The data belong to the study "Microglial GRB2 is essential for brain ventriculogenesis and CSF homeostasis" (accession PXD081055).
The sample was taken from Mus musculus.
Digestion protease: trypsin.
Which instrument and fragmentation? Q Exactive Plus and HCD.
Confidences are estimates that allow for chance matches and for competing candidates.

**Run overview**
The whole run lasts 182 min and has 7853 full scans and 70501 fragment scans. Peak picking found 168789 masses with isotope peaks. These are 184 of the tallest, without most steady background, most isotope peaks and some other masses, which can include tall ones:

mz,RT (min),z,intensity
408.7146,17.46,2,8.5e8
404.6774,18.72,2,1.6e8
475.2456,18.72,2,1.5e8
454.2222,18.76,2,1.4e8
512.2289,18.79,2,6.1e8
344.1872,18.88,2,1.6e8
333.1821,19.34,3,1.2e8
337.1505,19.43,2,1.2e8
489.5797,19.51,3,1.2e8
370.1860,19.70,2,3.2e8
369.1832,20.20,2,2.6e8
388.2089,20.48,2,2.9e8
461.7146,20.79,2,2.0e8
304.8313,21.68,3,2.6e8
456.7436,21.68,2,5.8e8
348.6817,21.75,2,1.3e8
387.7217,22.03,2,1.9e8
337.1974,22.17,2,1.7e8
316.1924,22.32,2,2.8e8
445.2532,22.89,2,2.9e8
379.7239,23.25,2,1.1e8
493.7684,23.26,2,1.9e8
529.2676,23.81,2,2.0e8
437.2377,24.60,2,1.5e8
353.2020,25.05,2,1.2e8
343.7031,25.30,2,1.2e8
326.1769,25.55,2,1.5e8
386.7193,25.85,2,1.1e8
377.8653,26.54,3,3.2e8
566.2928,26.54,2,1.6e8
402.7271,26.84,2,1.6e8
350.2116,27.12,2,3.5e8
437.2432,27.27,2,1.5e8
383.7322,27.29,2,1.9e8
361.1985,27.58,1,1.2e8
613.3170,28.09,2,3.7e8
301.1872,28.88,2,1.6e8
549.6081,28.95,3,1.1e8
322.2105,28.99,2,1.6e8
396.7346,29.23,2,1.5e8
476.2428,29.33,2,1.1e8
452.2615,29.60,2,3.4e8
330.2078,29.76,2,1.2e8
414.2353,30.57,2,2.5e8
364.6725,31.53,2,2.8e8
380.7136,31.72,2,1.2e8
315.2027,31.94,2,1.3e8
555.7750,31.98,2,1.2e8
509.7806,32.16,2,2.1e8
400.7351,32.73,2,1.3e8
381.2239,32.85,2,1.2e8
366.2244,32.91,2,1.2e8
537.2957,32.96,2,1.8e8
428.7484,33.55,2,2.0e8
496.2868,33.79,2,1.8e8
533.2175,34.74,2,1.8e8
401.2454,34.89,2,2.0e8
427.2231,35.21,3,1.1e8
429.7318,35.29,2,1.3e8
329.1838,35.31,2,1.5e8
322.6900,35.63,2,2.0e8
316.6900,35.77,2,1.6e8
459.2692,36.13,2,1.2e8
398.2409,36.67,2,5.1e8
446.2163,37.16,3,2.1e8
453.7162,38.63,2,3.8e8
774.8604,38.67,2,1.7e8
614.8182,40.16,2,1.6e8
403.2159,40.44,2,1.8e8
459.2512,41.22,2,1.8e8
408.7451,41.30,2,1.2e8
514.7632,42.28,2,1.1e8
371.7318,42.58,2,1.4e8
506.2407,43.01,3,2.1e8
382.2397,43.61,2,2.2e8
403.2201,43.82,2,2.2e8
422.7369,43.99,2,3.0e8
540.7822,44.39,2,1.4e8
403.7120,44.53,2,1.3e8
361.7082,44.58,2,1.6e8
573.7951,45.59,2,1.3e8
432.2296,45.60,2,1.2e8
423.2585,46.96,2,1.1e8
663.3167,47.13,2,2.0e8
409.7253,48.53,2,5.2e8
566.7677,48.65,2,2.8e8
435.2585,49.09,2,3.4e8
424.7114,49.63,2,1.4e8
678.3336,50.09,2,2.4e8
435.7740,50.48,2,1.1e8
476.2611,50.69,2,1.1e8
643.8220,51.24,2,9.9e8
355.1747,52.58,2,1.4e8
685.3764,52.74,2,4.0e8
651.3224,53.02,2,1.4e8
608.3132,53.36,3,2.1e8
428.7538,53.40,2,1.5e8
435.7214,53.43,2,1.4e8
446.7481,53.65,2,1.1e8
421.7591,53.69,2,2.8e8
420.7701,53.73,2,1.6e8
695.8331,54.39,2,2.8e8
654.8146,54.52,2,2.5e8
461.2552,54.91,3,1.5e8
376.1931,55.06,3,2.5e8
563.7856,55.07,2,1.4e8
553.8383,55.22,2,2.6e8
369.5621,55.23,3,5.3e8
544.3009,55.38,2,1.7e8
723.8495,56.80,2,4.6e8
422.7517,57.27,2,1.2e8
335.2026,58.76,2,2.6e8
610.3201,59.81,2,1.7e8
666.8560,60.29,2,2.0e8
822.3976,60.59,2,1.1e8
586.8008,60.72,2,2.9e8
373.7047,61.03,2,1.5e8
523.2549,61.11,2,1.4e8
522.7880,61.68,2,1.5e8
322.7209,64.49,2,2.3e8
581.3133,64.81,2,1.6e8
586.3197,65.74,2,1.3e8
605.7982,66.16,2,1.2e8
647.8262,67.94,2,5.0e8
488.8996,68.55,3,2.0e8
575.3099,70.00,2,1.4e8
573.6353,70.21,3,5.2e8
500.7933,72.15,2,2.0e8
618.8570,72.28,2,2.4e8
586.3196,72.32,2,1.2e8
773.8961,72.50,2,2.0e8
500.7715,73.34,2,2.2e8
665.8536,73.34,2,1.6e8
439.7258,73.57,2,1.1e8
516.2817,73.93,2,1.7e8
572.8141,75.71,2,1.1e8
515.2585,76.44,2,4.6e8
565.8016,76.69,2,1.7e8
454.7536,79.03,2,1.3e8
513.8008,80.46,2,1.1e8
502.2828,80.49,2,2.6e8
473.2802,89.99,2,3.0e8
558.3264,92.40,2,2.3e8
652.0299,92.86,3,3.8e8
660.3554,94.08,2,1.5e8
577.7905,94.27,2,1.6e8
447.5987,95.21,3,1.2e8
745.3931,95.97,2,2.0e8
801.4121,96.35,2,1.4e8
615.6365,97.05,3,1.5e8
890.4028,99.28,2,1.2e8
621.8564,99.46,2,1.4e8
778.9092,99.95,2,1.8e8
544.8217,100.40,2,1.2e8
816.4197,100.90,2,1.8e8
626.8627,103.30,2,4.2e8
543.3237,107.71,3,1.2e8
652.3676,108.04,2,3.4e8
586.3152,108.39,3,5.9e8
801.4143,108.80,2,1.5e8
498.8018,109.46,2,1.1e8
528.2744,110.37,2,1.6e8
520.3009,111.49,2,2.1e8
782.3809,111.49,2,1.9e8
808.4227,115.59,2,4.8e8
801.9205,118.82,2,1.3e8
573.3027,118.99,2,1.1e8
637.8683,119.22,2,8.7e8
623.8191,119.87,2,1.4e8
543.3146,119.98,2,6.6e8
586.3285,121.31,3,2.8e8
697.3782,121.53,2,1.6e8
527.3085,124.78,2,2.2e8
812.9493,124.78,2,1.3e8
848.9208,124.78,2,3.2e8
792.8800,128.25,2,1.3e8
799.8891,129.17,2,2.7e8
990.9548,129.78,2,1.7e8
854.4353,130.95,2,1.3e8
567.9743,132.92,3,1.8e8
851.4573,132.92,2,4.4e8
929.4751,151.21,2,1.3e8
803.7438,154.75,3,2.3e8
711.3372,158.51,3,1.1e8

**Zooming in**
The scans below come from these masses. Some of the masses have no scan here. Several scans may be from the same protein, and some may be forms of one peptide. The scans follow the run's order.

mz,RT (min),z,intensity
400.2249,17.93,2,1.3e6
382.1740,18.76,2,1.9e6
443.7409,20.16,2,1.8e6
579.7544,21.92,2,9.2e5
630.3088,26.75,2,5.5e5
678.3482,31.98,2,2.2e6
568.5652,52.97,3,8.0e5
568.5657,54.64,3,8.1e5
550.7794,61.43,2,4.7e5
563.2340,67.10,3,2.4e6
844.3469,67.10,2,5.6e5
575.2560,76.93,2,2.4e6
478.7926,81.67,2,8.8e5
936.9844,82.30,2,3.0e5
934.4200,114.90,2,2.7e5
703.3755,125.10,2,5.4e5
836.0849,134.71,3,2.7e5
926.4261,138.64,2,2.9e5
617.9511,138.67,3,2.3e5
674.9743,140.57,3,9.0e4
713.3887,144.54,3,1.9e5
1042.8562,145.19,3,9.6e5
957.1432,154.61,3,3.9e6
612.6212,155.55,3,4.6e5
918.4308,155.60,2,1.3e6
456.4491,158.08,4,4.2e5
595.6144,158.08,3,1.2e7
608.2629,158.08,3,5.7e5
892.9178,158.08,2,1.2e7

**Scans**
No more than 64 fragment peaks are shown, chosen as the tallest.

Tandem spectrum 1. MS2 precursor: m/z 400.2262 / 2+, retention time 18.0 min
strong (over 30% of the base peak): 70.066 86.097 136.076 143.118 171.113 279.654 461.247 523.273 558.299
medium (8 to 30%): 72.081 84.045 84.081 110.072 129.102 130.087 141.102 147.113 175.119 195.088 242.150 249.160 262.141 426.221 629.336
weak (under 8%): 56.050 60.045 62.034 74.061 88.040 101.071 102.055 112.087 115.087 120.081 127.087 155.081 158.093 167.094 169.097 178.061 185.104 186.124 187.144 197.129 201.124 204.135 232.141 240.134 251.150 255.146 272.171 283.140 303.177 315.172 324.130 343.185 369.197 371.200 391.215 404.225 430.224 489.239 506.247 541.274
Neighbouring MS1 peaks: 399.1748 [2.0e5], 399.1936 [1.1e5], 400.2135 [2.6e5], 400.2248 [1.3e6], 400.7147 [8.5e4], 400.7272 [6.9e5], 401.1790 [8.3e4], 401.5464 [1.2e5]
Putative peptide: AVAPGGATR (prob. 35%); alternatively GLAPGTGAR (prob. 30%); alternatively none of these (prob. 35%)
The fragments do not clearly separate these candidates.
Interpreted peaks for the first candidate: 175.119 y1 | 404.225 y4 | 461.247 y5 | 558.299 y6 | 279.654 y6²⁺ | 629.336 y7 | 315.172 y7²⁺ | 171.113 b2 | 242.150 b3 | 158.093 y1-NH3 | 541.274 y6-NH3 | 143.118 a2 | 391.215 parent-H2O²⁺ | 127.087 int(PG-CO) | 141.102 int(AP-CO) | 155.081 int(PG) | 169.097 int(AP) | 283.140 int(APGG) | 70.066 Imm-P | 72.081 Imm-V | 74.061 Imm-T | 112.087 Imm-R-NH3

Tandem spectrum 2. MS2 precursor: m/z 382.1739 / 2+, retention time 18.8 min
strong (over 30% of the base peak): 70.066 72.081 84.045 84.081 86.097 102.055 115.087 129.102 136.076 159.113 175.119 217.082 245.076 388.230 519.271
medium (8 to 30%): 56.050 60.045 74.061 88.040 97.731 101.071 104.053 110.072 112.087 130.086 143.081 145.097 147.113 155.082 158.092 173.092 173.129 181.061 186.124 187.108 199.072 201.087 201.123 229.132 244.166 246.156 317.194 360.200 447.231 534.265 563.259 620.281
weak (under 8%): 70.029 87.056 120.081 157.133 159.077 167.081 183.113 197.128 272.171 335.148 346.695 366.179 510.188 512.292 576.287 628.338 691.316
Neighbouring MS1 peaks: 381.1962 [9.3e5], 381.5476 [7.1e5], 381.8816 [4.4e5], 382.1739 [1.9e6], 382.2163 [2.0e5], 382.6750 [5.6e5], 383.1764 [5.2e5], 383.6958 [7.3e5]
Putative peptide: DEMAAAR (prob. 98%)
Source protein: Catenin alpha-2 (Ctnna2, Q61301)
Interpreted peaks: 175.119 y1 | 246.156 y2 | 317.194 y3 | 388.230 y4 | 519.271 y5 | 245.076 b2 | 158.092 y1-NH3 | 229.132 y2-NH3 | 88.040 a1 | 217.082 a2 | 84.045 Imm-E-H2O | 102.055 Imm-E | 104.053 Imm-M | 112.087 Imm-R-NH3

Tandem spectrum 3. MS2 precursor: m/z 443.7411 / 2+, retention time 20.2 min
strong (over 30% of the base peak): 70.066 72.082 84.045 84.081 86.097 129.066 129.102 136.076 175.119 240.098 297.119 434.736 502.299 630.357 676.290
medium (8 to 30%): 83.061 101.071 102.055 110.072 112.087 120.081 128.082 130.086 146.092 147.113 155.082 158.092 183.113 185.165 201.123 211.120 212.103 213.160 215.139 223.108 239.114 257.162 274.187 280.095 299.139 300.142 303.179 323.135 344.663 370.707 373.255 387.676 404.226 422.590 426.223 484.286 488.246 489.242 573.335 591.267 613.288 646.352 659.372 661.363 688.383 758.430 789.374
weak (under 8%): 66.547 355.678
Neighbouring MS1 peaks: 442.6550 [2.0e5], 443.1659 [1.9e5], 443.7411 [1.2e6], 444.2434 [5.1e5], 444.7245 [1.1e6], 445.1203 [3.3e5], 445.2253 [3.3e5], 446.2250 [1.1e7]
Putative peptide: QQGAEVVR (prob. 99%)
Source protein: NmrA-like family domain-containing protein 1 (Nmral1, Q8K2T1)
Interpreted peaks: 175.119 y1 | 274.187 y2 | 373.255 y3 | 502.299 y4 | 573.335 y5 | 630.357 y6 | 613.288 b6 | 158.092 y1-NH3 | 257.162 y2-NH3 | 484.286 y4-H2O | 370.707 y7-H2O²⁺ | 239.114 b2-H2O | 240.098 b2-NH3 | 297.119 b3-NH3 | 101.071 a1 | 434.736 parent-H2O²⁺ | 72.082 Imm-V | 84.045 Imm-E-H2O | 102.055 Imm-E | 112.087 Imm-R-NH3

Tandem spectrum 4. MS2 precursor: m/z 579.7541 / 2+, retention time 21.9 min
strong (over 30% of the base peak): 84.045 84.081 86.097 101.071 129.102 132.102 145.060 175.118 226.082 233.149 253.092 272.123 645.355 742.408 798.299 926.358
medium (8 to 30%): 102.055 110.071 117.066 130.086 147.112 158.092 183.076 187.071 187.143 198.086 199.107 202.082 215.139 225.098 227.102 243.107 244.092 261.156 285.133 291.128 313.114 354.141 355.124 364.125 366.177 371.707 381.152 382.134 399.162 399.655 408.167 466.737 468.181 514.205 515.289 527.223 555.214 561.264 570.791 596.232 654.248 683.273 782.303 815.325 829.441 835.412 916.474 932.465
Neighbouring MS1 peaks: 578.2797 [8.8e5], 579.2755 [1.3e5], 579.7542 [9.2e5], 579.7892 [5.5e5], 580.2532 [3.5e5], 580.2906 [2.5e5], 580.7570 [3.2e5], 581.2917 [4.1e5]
Putative peptide: SGGESHQDQTL (prob. 99%)
Source protein: Isoform 2 of cAMP-regulated phosphoprotein 21 (Arpp21, Q9DCB4-2)
Interpreted peaks: 132.102 y1 | 233.149 y2 | 145.060 b2 | 202.082 b3 | 555.214 b6 | 683.273 b7 | 798.299 b8 | 399.655 b8²⁺ | 926.358 b9 | 514.205 b10²⁺ | 215.139 y2-H2O | 313.114 b4-H2O | 117.066 a2 | 527.223 a6 | 226.082 int(GGE-H2O) | 244.092 int(GGE) | 354.141 int(ESH) | 381.152 int(HQD) | 468.181 int(SHQD) | 84.045 Imm-E-H2O | 86.097 Imm-L/I | 101.071 Imm-Q | 102.055 Imm-E | 110.071 Imm-H

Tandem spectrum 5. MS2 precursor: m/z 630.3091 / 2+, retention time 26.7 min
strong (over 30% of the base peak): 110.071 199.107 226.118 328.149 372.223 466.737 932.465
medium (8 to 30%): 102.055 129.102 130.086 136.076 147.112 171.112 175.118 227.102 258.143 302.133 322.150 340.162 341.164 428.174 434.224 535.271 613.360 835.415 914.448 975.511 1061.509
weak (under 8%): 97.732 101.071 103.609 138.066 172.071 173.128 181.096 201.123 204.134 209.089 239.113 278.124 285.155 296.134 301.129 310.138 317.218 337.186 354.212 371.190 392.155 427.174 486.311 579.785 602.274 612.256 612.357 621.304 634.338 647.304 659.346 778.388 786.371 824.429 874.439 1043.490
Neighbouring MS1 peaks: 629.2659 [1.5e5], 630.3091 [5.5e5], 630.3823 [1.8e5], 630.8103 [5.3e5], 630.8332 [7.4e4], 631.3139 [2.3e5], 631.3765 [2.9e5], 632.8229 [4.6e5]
Putative peptide: TPEPGGSVTGTEK (prob. 99%)
Source protein: Protein FAM210B, mitochondrial (Fam210b, Q9D8B6)
Interpreted peaks: 147.112 y1 | 434.224 y4 | 535.271 y5 | 634.338 y6 | 778.388 y8 | 835.415 y9 | 932.465 y10 | 466.737 y10²⁺ | 1061.509 y11 | 579.785 y12²⁺ | 199.107 b2 | 328.149 b3 | 129.102 y1-H2O | 130.086 y1-NH3 | 258.143 y2-H2O | 914.448 y10-H2O | 1043.490 y11-H2O | 181.096 b2-H2O | 310.138 b3-H2O | 171.112 a2 | 621.304 parent-H2O²⁺ | 173.128 int(VT-CO) | 201.123 int(VT) | 227.102 int(PE) | 102.055 Imm-E

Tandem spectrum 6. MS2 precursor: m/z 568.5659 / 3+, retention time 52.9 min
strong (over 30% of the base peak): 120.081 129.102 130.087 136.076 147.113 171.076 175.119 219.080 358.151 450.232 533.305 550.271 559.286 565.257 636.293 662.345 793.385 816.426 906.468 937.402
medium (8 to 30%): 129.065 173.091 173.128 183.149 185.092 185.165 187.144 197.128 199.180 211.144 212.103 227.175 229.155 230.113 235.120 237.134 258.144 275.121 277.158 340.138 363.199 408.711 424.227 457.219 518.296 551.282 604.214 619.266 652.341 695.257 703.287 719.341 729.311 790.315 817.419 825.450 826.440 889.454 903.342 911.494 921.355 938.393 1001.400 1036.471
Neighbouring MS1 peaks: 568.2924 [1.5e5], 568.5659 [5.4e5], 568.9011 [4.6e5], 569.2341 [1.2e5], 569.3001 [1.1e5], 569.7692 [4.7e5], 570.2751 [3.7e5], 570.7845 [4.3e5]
Putative peptide: DMGYHVSMM[Oxidation]ADSTSR (prob. 95%)
Source protein: V-type proton ATPase catalytic subunit A (Atp6v1a, P50516)
Interpreted peaks: 175.119 y1 | 363.199 y3 | 450.232 y4 | 565.257 y5 | 636.293 y6 | 1001.400 y9 | 619.266 y11²⁺ | 729.311 y13²⁺ | 604.214 b5 | 703.287 b6 | 790.315 b7 | 921.355 b8 | 937.402 y9-CH4SO | 1036.471 y10-CH4SO | 903.342 b8-H2O | 219.080 a2 | 358.151 int(GYH) | 457.219 int(GYHV) | 136.076 Imm-Y

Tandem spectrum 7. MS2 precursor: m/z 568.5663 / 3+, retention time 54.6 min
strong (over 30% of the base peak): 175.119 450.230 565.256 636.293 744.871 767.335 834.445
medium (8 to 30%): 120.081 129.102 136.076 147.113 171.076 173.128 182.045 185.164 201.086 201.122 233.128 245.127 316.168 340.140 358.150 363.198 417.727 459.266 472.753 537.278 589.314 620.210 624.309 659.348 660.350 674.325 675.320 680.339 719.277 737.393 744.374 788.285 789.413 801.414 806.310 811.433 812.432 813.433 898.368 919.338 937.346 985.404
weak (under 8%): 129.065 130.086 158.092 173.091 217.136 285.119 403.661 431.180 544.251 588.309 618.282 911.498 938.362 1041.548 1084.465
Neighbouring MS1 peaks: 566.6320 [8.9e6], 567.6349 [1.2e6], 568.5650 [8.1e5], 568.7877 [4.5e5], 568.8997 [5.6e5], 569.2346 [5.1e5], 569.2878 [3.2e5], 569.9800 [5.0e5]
Same precursor as scan 6, but 2 min later. A modification may sit on another residue here, which would move the fragments between the two sites. Shared peaks include scan 6's y1, y3, y4, y5 and y6.
Putative peptide: DM[Oxidation]GYHVSMMADSTSR (prob. 99%)
Source protein: V-type proton ATPase catalytic subunit A (Atp6v1a, P50516)
Interpreted peaks: 175.119 y1 | 363.198 y3 | 450.230 y4 | 565.256 y5 | 636.293 y6 | 767.335 y7 | 898.368 y8 | 985.404 y9 | 1084.465 y10 | 620.210 b5 | 719.277 b6 | 806.310 b7 | 403.661 b7²⁺ | 937.346 b8 | 158.092 y1-NH3 | 245.127 y2-NH3 | 618.282 y6-H2O | 919.338 b8-H2O | 358.150 int(GYH) | 136.076 Imm-Y

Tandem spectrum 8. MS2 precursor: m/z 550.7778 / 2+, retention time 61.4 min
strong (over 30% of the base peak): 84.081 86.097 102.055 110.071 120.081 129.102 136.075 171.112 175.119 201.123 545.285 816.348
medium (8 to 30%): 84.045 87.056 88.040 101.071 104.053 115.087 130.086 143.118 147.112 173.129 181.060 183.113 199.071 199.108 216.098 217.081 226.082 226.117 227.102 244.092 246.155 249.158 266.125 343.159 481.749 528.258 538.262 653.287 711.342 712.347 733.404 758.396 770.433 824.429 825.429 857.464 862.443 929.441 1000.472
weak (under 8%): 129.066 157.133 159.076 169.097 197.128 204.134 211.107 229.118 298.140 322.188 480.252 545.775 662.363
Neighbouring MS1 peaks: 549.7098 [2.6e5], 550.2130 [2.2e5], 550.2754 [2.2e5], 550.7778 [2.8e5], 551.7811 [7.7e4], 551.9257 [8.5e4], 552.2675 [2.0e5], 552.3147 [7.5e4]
Putative peptide: NEVNVPC[Carbamidomethyl]LR (prob. 95%)
Source protein: Protein furry homolog (Fry, E9Q8I9)
Interpreted peaks: 175.119 y1 | 545.285 y4 | 758.396 y6 | 857.464 y7 | 244.092 b2 | 343.159 b3 | 528.258 y4-NH3 | 226.082 b2-H2O | 538.262 b5-H2O | 87.056 a1 | 216.098 a2 | 84.045 Imm-E-H2O | 86.097 Imm-L/I | 102.055 Imm-E

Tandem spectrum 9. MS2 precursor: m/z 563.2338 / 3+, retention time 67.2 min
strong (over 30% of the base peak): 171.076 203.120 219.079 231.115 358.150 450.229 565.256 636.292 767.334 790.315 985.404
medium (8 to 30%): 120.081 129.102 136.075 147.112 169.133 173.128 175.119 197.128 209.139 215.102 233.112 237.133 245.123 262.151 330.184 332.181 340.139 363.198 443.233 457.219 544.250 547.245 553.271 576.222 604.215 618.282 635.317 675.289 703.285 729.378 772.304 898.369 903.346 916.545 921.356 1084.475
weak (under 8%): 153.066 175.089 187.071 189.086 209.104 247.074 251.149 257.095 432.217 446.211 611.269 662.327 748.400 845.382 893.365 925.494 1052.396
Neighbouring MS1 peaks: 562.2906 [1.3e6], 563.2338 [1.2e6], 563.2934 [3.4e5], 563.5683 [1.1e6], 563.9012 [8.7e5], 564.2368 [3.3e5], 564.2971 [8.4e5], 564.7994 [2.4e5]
Relative to scan 6, the neutral mass is about 16.00 Da lighter. Shared peaks include that scan's b6, b7, b8, y1, y3, y4, y5 and y6. Moved by the same mass, divided by the ion's charge: scan 6's y9 to 985.404, y11²⁺ to 611.269.
Putative peptide: DMGYHVSMMADSTSR (prob. 99%)
Source protein: V-type proton ATPase catalytic subunit A (Atp6v1a, P50516)
Interpreted peaks: 175.119 y1 | 262.151 y2 | 363.198 y3 | 450.229 y4 | 565.256 y5 | 636.292 y6 | 767.334 y7 | 898.369 y8 | 985.404 y9 | 1084.475 y10 | 611.269 y11²⁺ | 247.074 b2 | 604.215 b5 | 703.285 b6 | 790.315 b7 | 921.356 b8 | 1052.396 b9 | 245.123 y2-NH3 | 432.217 y4-H2O | 547.245 y5-H2O | 618.282 y6-H2O | 772.304 b7-H2O | 903.346 b8-H2O | 219.079 a2 | 576.222 a5 | 675.289 a6 | 893.365 a8 | 171.076 int(ST-H2O) | 187.071 int(AD) | 189.086 int(ST) | 209.139 int(HV-CO) | 237.133 int(HV) | 358.150 int(GYH) | 457.219 int(GYHV) | 136.075 Imm-Y

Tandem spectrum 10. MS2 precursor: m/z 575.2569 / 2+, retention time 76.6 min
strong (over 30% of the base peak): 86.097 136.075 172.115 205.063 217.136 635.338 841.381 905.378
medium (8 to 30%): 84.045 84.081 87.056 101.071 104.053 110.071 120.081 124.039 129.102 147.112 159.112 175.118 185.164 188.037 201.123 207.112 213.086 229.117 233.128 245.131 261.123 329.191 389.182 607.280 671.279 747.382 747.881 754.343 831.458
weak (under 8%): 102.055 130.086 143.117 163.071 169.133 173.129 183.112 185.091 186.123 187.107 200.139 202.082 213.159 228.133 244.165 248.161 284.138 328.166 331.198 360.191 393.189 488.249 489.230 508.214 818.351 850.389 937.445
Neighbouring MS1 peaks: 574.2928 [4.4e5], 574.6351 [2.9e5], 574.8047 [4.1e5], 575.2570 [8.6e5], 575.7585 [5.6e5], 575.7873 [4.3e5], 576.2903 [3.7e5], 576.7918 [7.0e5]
Putative peptide: MISFYDM[Oxidation]AR (prob. 90%)
Source protein: V-type proton ATPase catalytic subunit A (Atp6v1a, P50516)
Interpreted peaks: 175.118 y1 | 393.189 y3 | 508.214 y4 | 671.279 y5 | 818.351 y6 | 905.378 y7 | 245.131 b2 | 329.191 y3-CH4SO | 607.280 y5-CH4SO | 841.381 y7-CH4SO | 217.136 a2 | 86.097 Imm-L/I | 104.053 Imm-M | 120.081 Imm-F | 136.075 Imm-Y

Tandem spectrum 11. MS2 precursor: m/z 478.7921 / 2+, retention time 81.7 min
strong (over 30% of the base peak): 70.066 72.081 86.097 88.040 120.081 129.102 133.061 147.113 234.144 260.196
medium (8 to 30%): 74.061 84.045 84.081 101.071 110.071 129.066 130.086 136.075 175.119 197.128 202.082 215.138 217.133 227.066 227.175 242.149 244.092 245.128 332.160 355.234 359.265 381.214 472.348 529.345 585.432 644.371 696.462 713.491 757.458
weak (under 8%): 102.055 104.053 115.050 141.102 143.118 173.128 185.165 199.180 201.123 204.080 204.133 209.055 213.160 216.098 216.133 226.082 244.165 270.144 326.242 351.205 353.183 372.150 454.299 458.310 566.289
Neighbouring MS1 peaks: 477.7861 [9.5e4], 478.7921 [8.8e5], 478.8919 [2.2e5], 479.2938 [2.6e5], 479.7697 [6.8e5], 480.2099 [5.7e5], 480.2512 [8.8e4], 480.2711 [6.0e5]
Putative peptide: DQQLLVLK (prob. 99%)
Source protein: Acyl-CoA:lysophosphatidylglycerol acyltransferase 1 (Lpgat1, Q91YX5)
Interpreted peaks: 147.113 y1 | 260.196 y2 | 359.265 y3 | 472.348 y4 | 585.432 y5 | 713.491 y6 | 244.092 b2 | 372.150 b3 | 129.102 y1-H2O | 130.086 y1-NH3 | 696.462 y6-NH3 | 226.082 b2-H2O | 227.066 b2-NH3 | 88.040 a1 | 216.098 a2 | 326.242 int(LLV) | 355.234 int(QLL) | 454.299 int(QLLV) | 72.081 Imm-V | 84.045 Imm-Q-NH3 | 84.081 Imm-K-NH3 | 86.097 Imm-L/I | 101.071 Imm-Q

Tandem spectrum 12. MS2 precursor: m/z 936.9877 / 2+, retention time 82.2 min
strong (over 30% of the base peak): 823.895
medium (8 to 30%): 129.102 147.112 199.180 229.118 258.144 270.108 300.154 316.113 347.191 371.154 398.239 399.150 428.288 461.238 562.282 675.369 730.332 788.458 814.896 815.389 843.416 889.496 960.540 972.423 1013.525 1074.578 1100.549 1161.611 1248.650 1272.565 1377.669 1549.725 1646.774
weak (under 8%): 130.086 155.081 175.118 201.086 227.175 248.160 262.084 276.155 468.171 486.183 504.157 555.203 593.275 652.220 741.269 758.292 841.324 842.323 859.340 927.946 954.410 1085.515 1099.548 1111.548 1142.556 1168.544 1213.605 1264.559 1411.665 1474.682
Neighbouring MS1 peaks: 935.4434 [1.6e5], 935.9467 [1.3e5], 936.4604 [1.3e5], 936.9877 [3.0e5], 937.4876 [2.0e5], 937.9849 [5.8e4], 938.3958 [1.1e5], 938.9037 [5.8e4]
Putative peptide: IIPGDESSNATLLTNAEK (prob. 90%)
Source protein: Membrane-associated guanylate kinase, WW and PDZ domain-containing protein 1 (Magi1, Q6RHR9)
Interpreted peaks: 147.112 y1 | 276.155 y2 | 347.191 y3 | 461.238 y4 | 562.282 y5 | 675.369 y6 | 788.458 y7 | 889.496 y8 | 960.540 y9 | 1074.578 y10 | 1161.611 y11 | 1248.650 y12 | 1377.669 y13 | 1549.725 y15 | 1646.774 y16 | 823.895 y16²⁺ | 227.175 b2 | 1085.515 b11 | 129.102 y1-H2O | 130.086 y1-NH3 | 258.144 y2-H2O | 1474.682 y14-H2O | 814.896 y16-H2O²⁺ | 815.389 y16-NH3²⁺ | 199.180 a2 | 155.081 int(PG) | 201.086 int(AE) | 270.108 int(PGD) | 399.150 int(PGDE) | 486.183 int(PGDES)

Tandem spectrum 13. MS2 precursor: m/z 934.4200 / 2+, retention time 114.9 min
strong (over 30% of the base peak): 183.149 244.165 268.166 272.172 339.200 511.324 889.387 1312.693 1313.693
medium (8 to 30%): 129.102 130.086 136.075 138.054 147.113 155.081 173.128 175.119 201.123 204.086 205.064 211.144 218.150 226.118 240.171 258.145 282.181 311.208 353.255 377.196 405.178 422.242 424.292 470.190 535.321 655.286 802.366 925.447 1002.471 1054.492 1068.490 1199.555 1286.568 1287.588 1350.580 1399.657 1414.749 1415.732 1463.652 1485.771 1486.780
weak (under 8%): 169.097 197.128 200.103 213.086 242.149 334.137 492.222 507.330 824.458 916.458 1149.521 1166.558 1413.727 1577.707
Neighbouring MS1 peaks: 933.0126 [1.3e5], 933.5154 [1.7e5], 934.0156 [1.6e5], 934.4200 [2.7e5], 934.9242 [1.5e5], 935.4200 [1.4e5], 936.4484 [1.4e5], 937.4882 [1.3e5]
Putative peptide: TVGM[Oxidation]LSNM[Oxidation]ISFYDMAR (prob. 99%)
Source protein: V-type proton ATPase catalytic subunit A (Atp6v1a, P50516)
Interpreted peaks: 175.119 y1 | 377.196 y3 | 492.222 y4 | 655.286 y5 | 802.366 y6 | 889.387 y7 | 1002.471 y8 | 1149.521 y9 | 1350.580 y11 | 1463.652 y12 | 201.123 b2 | 258.145 b3 | 405.178 b4 | 1199.555 y10-CH4SO | 173.128 a2 | 136.075 Imm-Y

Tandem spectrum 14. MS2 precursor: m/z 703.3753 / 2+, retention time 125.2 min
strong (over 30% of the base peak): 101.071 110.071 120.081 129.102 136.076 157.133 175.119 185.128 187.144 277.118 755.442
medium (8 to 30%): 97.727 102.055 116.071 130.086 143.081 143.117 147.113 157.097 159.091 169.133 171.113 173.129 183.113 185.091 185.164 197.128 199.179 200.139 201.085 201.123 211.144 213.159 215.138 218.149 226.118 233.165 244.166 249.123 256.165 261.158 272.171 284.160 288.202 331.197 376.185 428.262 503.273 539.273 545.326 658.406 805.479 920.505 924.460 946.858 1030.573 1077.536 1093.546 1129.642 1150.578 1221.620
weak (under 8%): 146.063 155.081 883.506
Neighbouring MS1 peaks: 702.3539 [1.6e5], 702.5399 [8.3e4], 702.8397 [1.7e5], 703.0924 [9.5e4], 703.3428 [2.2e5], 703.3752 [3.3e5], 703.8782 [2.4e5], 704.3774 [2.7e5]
Putative peptide: FEVFQPGDLVVR (prob. 90%)
Source protein: Potassium/sodium hyperpolarization-activated cyclic nucleotide-gated channel 3 (Hcn3, O88705)
Interpreted peaks: 175.119 y1 | 755.442 y7 | 883.506 y8 | 1030.573 y9 | 1129.642 y10 | 277.118 b2 | 376.185 b3 | 249.123 a2 | 101.071 Imm-Q | 102.055 Imm-E | 120.081 Imm-F

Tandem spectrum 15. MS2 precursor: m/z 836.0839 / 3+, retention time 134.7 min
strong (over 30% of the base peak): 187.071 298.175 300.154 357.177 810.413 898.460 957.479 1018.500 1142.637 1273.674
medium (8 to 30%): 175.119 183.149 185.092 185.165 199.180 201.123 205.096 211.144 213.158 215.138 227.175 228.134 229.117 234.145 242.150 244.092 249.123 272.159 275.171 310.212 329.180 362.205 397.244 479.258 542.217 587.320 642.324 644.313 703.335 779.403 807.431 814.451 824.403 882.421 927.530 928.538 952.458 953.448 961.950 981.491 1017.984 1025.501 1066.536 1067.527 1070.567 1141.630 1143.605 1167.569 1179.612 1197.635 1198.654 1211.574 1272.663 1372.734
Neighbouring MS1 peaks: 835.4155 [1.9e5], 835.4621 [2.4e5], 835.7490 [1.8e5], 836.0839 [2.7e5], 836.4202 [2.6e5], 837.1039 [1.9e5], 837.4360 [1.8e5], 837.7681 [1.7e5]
Putative peptide: AVGEIIQDYDSDKLFPAYGFGAK as its M+2 isotope (prob. 98%)
Source protein: Copine-9 (Cpne9, Q1RLL3)
Interpreted peaks: 275.171 y3 | 479.258 y5 | 642.324 y6 | 810.413 y8 | 957.479 y9 | 1070.567 y10 | 1198.654 y11 | 1017.984 y18²⁺ | 1167.569 y21²⁺ | 228.134 b3 | 357.177 b4 | 201.123 y2-NH3 | 952.458 y17-H2O²⁺ | 329.180 a4 | 300.154 int(GEI)

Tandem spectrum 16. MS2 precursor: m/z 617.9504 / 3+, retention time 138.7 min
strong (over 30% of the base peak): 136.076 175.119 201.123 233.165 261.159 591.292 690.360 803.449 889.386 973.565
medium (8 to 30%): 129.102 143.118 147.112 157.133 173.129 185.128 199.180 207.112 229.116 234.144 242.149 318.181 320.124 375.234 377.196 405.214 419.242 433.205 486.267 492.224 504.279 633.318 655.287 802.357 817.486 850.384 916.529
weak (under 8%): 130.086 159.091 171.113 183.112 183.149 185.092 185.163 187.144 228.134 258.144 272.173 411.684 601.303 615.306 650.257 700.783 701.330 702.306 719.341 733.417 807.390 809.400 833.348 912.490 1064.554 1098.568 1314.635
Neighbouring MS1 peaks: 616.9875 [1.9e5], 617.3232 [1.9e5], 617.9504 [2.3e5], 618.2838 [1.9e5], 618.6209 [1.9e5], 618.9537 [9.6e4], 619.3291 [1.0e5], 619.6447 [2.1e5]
Against scan 13, this peptide measures about 16.00 Da lighter. Shared peaks include scan 13's b2, b3, y1, y3, y4, y5, y6 and y7.
Putative peptide: TVGM[Oxidation]LSNMISFYDMAR (prob. 98%)
Source protein: V-type proton ATPase catalytic subunit A (Atp6v1a, P50516)
Interpreted peaks: 175.119 y1 | 377.196 y3 | 492.224 y4 | 655.287 y5 | 802.357 y6 | 889.386 y7 | 201.123 b2 | 258.144 b3 | 719.341 b7 | 850.384 b8 | 183.112 b2-H2O | 701.330 b7-H2O | 702.306 b7-NH3 | 833.348 b8-NH3 | 173.129 a2 | 136.076 Imm-Y
Apparently also in the isolation window: GDFILVGDLMR [z=2] - 320.124 b3 | 419.242 y3 | 433.205 b4 | 591.292 y5 | 690.360 y6 | 803.449 y7 | 916.529 y8

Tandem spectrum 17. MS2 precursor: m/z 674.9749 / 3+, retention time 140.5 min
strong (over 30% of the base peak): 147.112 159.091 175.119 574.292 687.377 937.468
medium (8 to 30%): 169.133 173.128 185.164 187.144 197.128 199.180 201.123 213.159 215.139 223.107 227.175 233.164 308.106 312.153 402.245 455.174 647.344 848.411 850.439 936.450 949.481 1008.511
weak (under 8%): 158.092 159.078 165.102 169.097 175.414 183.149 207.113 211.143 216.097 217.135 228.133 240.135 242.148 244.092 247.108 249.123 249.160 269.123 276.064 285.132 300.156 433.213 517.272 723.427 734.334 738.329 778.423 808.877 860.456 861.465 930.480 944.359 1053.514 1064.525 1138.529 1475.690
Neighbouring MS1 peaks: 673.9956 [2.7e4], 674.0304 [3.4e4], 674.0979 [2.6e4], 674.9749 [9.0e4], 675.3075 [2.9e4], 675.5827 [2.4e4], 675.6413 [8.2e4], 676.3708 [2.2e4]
Putative peptide: FC[Carbamidomethyl]FLTC[Carbamidomethyl]DAASYLGDNLR (prob. 99%)
Source protein: Protein furry homolog (Fry, E9Q8I9)
Interpreted peaks: 175.119 y1 | 402.245 y3 | 517.272 y4 | 574.292 y5 | 687.377 y6 | 850.439 y7 | 937.468 y8 | 1008.511 y9 | 308.106 b2 | 455.174 b3 | 944.359 b7 | 158.092 y1-NH3 | 159.078 int(AS) | 187.144 int(LT-CO) | 197.128 int(LT-H2O) | 215.139 int(LT) | 228.133 int(NL) | 276.064 int(C[Carbamidomethyl]D)

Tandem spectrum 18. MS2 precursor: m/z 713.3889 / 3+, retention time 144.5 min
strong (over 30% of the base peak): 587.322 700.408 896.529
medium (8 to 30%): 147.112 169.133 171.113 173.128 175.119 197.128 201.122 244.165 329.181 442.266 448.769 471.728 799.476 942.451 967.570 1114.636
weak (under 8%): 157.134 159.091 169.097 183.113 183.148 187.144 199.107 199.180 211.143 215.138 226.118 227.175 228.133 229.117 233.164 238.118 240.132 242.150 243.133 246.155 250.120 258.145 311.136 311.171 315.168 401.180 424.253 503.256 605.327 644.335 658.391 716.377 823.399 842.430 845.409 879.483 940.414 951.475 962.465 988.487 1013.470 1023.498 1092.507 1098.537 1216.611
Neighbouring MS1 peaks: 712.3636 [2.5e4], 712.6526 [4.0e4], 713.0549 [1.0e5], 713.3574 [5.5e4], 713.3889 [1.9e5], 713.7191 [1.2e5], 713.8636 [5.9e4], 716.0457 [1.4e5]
Putative peptide: TVQLYGPTYFAPVINQVAR as its M+1 isotope (prob. 99%)
Source protein: Copine-9 (Cpne9, Q1RLL3)
Interpreted peaks: 175.119 y1 | 246.155 y2 | 587.322 y5 | 700.408 y6 | 799.476 y7 | 896.529 y8 | 448.769 y8²⁺ | 967.570 y9 | 1114.636 y10 | 201.122 b2 | 329.181 b3 | 442.266 b4 | 605.327 b5 | 183.113 b2-H2O | 311.171 b3-H2O | 424.253 b4-H2O | 644.335 b6-H2O | 842.430 b8-H2O | 173.128 a2 | 169.097 int(AP) | 169.133 int(PV-CO) | 171.113 int(VA) | 197.128 int(PV) | 199.107 int(PT) | 228.133 int(VQ) | 242.150 int(QL) | 311.136 int(YF)

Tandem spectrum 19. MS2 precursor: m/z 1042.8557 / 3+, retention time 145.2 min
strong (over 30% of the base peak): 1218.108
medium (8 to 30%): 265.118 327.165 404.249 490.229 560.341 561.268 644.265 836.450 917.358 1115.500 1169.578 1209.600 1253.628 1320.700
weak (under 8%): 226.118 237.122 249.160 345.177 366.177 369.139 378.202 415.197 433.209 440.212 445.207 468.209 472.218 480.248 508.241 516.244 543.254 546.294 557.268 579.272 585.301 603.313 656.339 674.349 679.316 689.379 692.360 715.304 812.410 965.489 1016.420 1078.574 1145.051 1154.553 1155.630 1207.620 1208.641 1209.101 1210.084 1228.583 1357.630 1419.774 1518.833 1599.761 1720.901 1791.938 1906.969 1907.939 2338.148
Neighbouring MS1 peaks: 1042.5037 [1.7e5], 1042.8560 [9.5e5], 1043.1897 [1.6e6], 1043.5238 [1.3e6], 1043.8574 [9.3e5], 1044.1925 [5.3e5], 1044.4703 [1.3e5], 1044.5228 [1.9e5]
Putative peptide: GSVTYIAPPGNYDASDVVLELEFEGVKEK (prob. 99%)
Source protein: V-type proton ATPase catalytic subunit A (Atp6v1a, P50516)
Interpreted peaks: 404.249 y3 | 560.341 y5 | 689.379 y6 | 836.450 y7 | 965.489 y8 | 1078.574 y9 | 1207.620 y10 | 1320.700 y11 | 1419.774 y12 | 1518.833 y13 | 1720.901 y15 | 1791.938 y16 | 1906.969 y17 | 2338.148 y21 | 1169.578 y21²⁺ | 1218.108 y22²⁺ | 1253.628 y23²⁺ | 345.177 b4 | 508.241 b5 | 692.360 b7 | 1209.101 y22-H2O²⁺ | 1209.600 y22-NH3²⁺ | 226.118 b3-H2O | 327.165 b4-H2O | 490.229 b5-H2O | 603.313 b6-H2O | 674.349 b7-H2O | 480.248 a5 | 237.122 int(TY-CO) | 265.118 int(TY) | 366.177 int(PPGN) | 378.202 int(TYI) | 433.209 int(FEGV) | 644.265 int(PPGNYD)

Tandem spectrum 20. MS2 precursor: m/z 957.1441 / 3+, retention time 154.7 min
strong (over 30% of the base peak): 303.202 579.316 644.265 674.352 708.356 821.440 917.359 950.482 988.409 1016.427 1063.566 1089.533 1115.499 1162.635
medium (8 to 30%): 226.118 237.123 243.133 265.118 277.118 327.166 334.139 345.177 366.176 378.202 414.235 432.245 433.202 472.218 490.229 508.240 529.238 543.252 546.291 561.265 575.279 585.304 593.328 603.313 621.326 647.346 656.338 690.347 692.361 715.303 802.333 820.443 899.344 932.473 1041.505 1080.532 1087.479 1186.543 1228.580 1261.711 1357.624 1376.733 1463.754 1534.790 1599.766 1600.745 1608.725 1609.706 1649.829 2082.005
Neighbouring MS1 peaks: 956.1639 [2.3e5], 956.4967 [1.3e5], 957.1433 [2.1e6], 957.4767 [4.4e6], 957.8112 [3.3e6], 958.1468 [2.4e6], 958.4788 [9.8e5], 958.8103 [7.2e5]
Relative to scan 19, this peptide measures about 257.13 Da lighter. The peaks in common include that scan's b4, b5 and b7. Moved by the same mass: scan 19's y5 to 303.202 (y3 here), y6 to 432.245 (y4 here), y7 to 579.316 (y5 here), y8 to 708.356 (y6 here), y9 to 821.440 (y7 here).
Putative peptide: GSVTYIAPPGNYDASDVVLELEFEGVK (prob. 99%)
Source protein: V-type proton ATPase catalytic subunit A (Atp6v1a, P50516)
Interpreted peaks: 303.202 y3 | 432.245 y4 | 579.316 y5 | 708.356 y6 | 821.440 y7 | 950.482 y8 | 1063.566 y9 | 1162.635 y10 | 1261.711 y11 | 1376.733 y12 | 1463.754 y13 | 1534.790 y14 | 1649.829 y15 | 1089.533 y20²⁺ | 345.177 b4 | 508.240 b5 | 621.326 b6 | 692.361 b7 | 1608.725 b16 | 414.235 y4-H2O | 690.347 y6-H2O | 932.473 y8-H2O | 1080.532 y20-H2O²⁺ | 226.118 b3-H2O | 327.166 b4-H2O | 490.229 b5-H2O | 603.313 b6-H2O | 674.352 b7-H2O | 593.328 a6 | 237.123 int(TY-CO) | 243.133 int(LE) | 265.118 int(TY) | 277.118 int(EF) | 334.139 int(FEG) | 366.176 int(PPGN) | 378.202 int(TYI) | 529.238 int(PPGNY) | 644.265 int(PPGNYD)

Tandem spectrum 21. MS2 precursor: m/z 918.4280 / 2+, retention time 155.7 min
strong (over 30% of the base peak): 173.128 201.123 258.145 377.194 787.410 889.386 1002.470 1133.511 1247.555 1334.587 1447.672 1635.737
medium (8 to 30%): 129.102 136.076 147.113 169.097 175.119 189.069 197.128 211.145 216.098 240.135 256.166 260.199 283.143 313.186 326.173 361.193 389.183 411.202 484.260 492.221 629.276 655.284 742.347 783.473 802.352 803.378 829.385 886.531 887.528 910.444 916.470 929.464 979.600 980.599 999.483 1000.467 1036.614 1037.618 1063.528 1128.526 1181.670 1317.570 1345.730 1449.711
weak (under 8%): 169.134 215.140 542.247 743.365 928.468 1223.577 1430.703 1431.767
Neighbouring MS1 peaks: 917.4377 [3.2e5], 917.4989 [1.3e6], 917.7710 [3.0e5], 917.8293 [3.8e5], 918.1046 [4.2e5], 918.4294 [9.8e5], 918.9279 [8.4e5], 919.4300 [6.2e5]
Relative to scan 16, this peptide measures about 15.99 Da lighter. The peaks in common include that scan's b2, b3, y1, y3, y4, y5, y6 and y7.
Putative peptide: TVGMLSNMISFYDMAR (prob. 99%)
Source protein: V-type proton ATPase catalytic subunit A (Atp6v1a, P50516)
Interpreted peaks: 175.119 y1 | 377.194 y3 | 492.221 y4 | 655.284 y5 | 802.352 y6 | 889.386 y7 | 1002.470 y8 | 1133.511 y9 | 1247.555 y10 | 1334.587 y11 | 1447.672 y12 | 1635.737 y14 | 201.123 b2 | 258.145 b3 | 389.183 b4 | 1317.570 y11-NH3 | 240.135 b3-H2O | 484.260 b5-H2O | 929.464 b9-H2O | 173.128 a2 | 361.193 a4 | 189.069 int(GM) | 136.076 Imm-Y
Apparently also in the isolation window: AYHEQLSVAEITNAC[Carbamidomethyl]FEPANQMVK [z=3] - 147.113 y1 | 742.347 b6 | 787.410 y7 | 829.385 b7 | 999.483 b9 | 1063.528 y9 | 1128.526 b10

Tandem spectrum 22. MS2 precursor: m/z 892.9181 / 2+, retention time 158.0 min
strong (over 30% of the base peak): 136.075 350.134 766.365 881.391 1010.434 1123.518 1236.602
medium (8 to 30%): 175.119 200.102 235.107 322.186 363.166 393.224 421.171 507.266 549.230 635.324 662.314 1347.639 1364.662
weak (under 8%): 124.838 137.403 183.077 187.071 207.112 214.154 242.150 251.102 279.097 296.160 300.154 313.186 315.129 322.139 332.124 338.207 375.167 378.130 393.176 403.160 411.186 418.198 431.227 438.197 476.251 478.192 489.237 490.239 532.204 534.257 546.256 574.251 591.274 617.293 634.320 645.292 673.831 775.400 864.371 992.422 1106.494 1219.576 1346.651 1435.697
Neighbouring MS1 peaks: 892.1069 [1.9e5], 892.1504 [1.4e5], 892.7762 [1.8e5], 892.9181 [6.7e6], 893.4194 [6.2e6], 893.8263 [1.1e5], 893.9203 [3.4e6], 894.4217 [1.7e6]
Putative peptide: ADYAQLLEDMQNAFR (prob. 99%)
Source protein: V-type proton ATPase catalytic subunit A (Atp6v1a, P50516)
Interpreted peaks: 175.119 y1 | 322.186 y2 | 393.224 y3 | 507.266 y4 | 635.324 y5 | 766.365 y6 | 881.391 y7 | 1010.434 y8 | 1123.518 y9 | 1236.602 y10 | 1364.662 y11 | 1435.697 y12 | 187.071 b2 | 350.134 b3 | 421.171 b4 | 549.230 b5 | 662.314 b6 | 775.400 b7 | 490.239 y4-NH3 | 864.371 y7-NH3 | 992.422 y8-H2O | 1106.494 y9-NH3 | 1219.576 y10-NH3 | 1346.651 y11-H2O | 1347.639 y11-NH3 | 673.831 y11-H2O²⁺ | 332.124 b3-H2O | 403.160 b4-H2O | 532.204 b5-NH3 | 645.292 b6-NH3 | 322.139 a3 | 393.176 a4 | 634.320 a6 | 200.102 int(AQ) | 207.112 int(YA-CO) | 214.154 int(QL-CO) | 235.107 int(YA) | 242.150 int(QL) | 251.102 int(DY-CO) | 279.097 int(DY) | 313.186 int(AQL) | 363.166 int(YAQ) | 476.251 int(YAQL) | 478.192 int(DYAQ) | 136.075 Imm-Y

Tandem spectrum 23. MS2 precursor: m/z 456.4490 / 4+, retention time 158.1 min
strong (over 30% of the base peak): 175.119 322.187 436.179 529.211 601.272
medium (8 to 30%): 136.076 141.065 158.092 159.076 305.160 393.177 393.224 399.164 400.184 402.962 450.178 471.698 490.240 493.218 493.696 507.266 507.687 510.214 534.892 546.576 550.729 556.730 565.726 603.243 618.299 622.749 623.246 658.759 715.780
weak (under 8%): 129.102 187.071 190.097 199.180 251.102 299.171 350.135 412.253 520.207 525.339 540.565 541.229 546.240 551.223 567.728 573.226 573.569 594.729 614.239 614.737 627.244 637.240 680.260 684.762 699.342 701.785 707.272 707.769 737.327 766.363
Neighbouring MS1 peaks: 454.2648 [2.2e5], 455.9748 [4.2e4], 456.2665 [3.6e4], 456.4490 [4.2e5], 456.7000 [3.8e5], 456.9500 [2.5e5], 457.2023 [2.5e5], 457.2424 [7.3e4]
Against scan 22, the neutral mass is about 37.95 Da heavier. Shared peaks include scan 22's b2, b3, y1, y2, y3, y4 and y6.
Putative peptide: ADYAQLLEDMQNAFR and a calcium ion in place of two protons (+37.947 Da), position not fixed by the fragments (prob. 90%)
Source protein: V-type proton ATPase catalytic subunit A (Atp6v1a, P50516)
Interpreted peaks: 175.119 y1 | 322.187 y2 | 393.224 y3 | 507.266 y4 | 766.363 y6 | 737.327 y12²⁺ | 187.071 b2 | 350.135 b3 | 158.092 y1-NH3 | 305.160 y2-NH3 | 490.240 y4-NH3 | 618.299 y5-NH3 | 159.076 a2 | 136.076 Imm-Y

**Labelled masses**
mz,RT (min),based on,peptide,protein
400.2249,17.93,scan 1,AVAPGGATR (only a guess),-
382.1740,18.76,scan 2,DEMAAAR,Ctnna2
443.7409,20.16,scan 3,QQGAEVVR,Nmral1
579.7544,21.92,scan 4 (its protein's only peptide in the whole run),SGGESHQDQTL,Arpp21 (rests on one peptide)
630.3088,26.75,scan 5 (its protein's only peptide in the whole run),TPEPGGSVTGTEK,Fam210b (rests on one peptide)
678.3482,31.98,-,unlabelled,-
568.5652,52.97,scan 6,DMGYHVSMM[Oxidation]ADSTSR,Atp6v1a
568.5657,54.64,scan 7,DM[Oxidation]GYHVSMMADSTSR,Atp6v1a
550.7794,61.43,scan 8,NEVNVPC[Carbamidomethyl]LR,Fry
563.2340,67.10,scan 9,DMGYHVSMMADSTSR,Atp6v1a
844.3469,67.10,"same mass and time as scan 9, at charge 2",DMGYHVSMMADSTSR,Atp6v1a
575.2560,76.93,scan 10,MISFYDM[Oxidation]AR,Atp6v1a
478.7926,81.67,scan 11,DQQLLVLK,Lpgat1
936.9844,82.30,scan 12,IIPGDESSNATLLTNAEK,Magi1
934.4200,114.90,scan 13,TVGM[Oxidation]LSNM[Oxidation]ISFYDMAR,Atp6v1a
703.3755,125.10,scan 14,FEVFQPGDLVVR,Hcn3
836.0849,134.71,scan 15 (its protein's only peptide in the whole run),AVGEIIQDYDSDKLFPAYGFGAK as its M+2 isotope,Cpne9 (rests on one peptide)
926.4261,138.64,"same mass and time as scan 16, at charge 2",TVGM[Oxidation]LSNMISFYDMAR,Atp6v1a
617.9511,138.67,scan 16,TVGM[Oxidation]LSNMISFYDMAR,Atp6v1a
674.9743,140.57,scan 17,FC[Carbamidomethyl]FLTC[Carbamidomethyl]DAASYLGDNLR,Fry
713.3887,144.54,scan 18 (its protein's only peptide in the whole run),TVQLYGPTYFAPVINQVAR as its M+1 isotope,Cpne9 (rests on one peptide)
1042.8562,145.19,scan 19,GSVTYIAPPGNYDASDVVLELEFEGVKEK,Atp6v1a
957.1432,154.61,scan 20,GSVTYIAPPGNYDASDVVLELEFEGVK,Atp6v1a
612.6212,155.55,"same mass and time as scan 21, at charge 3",TVGMLSNMISFYDMAR,Atp6v1a
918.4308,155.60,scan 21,TVGMLSNMISFYDMAR,Atp6v1a
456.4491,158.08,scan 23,"ADYAQLLEDMQNAFR and a calcium ion in place of two protons (+37.947 Da), position not fixed by the fragments",Atp6v1a
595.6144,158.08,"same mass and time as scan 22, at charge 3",ADYAQLLEDMQNAFR,Atp6v1a
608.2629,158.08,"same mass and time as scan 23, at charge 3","ADYAQLLEDMQNAFR and a calcium ion in place of two protons (+37.947 Da), position not fixed by the fragments",Atp6v1a
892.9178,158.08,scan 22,ADYAQLLEDMQNAFR,Atp6v1a

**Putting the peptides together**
- Scans 6, 7, 9, 10, 13, 16, 19, 20, 21, 22 and 23: 6 peptides of V-type proton ATPase catalytic subunit A (Atp6v1a, P50516). These scans cover residues 174-202, 339-353, 537-552 and 599-613 of its 617 residues.
- Scans 8 and 17: 2 peptides of Protein furry homolog (Fry, E9Q8I9). These scans cover residues 330-338 and 2725-2741 of its 3020 residues.
- Scans 15 and 18: 2 peptides of Copine-9 (Cpne9, Q1RLL3). These scans cover residues 336-358 and 396-414 of its 553 residues.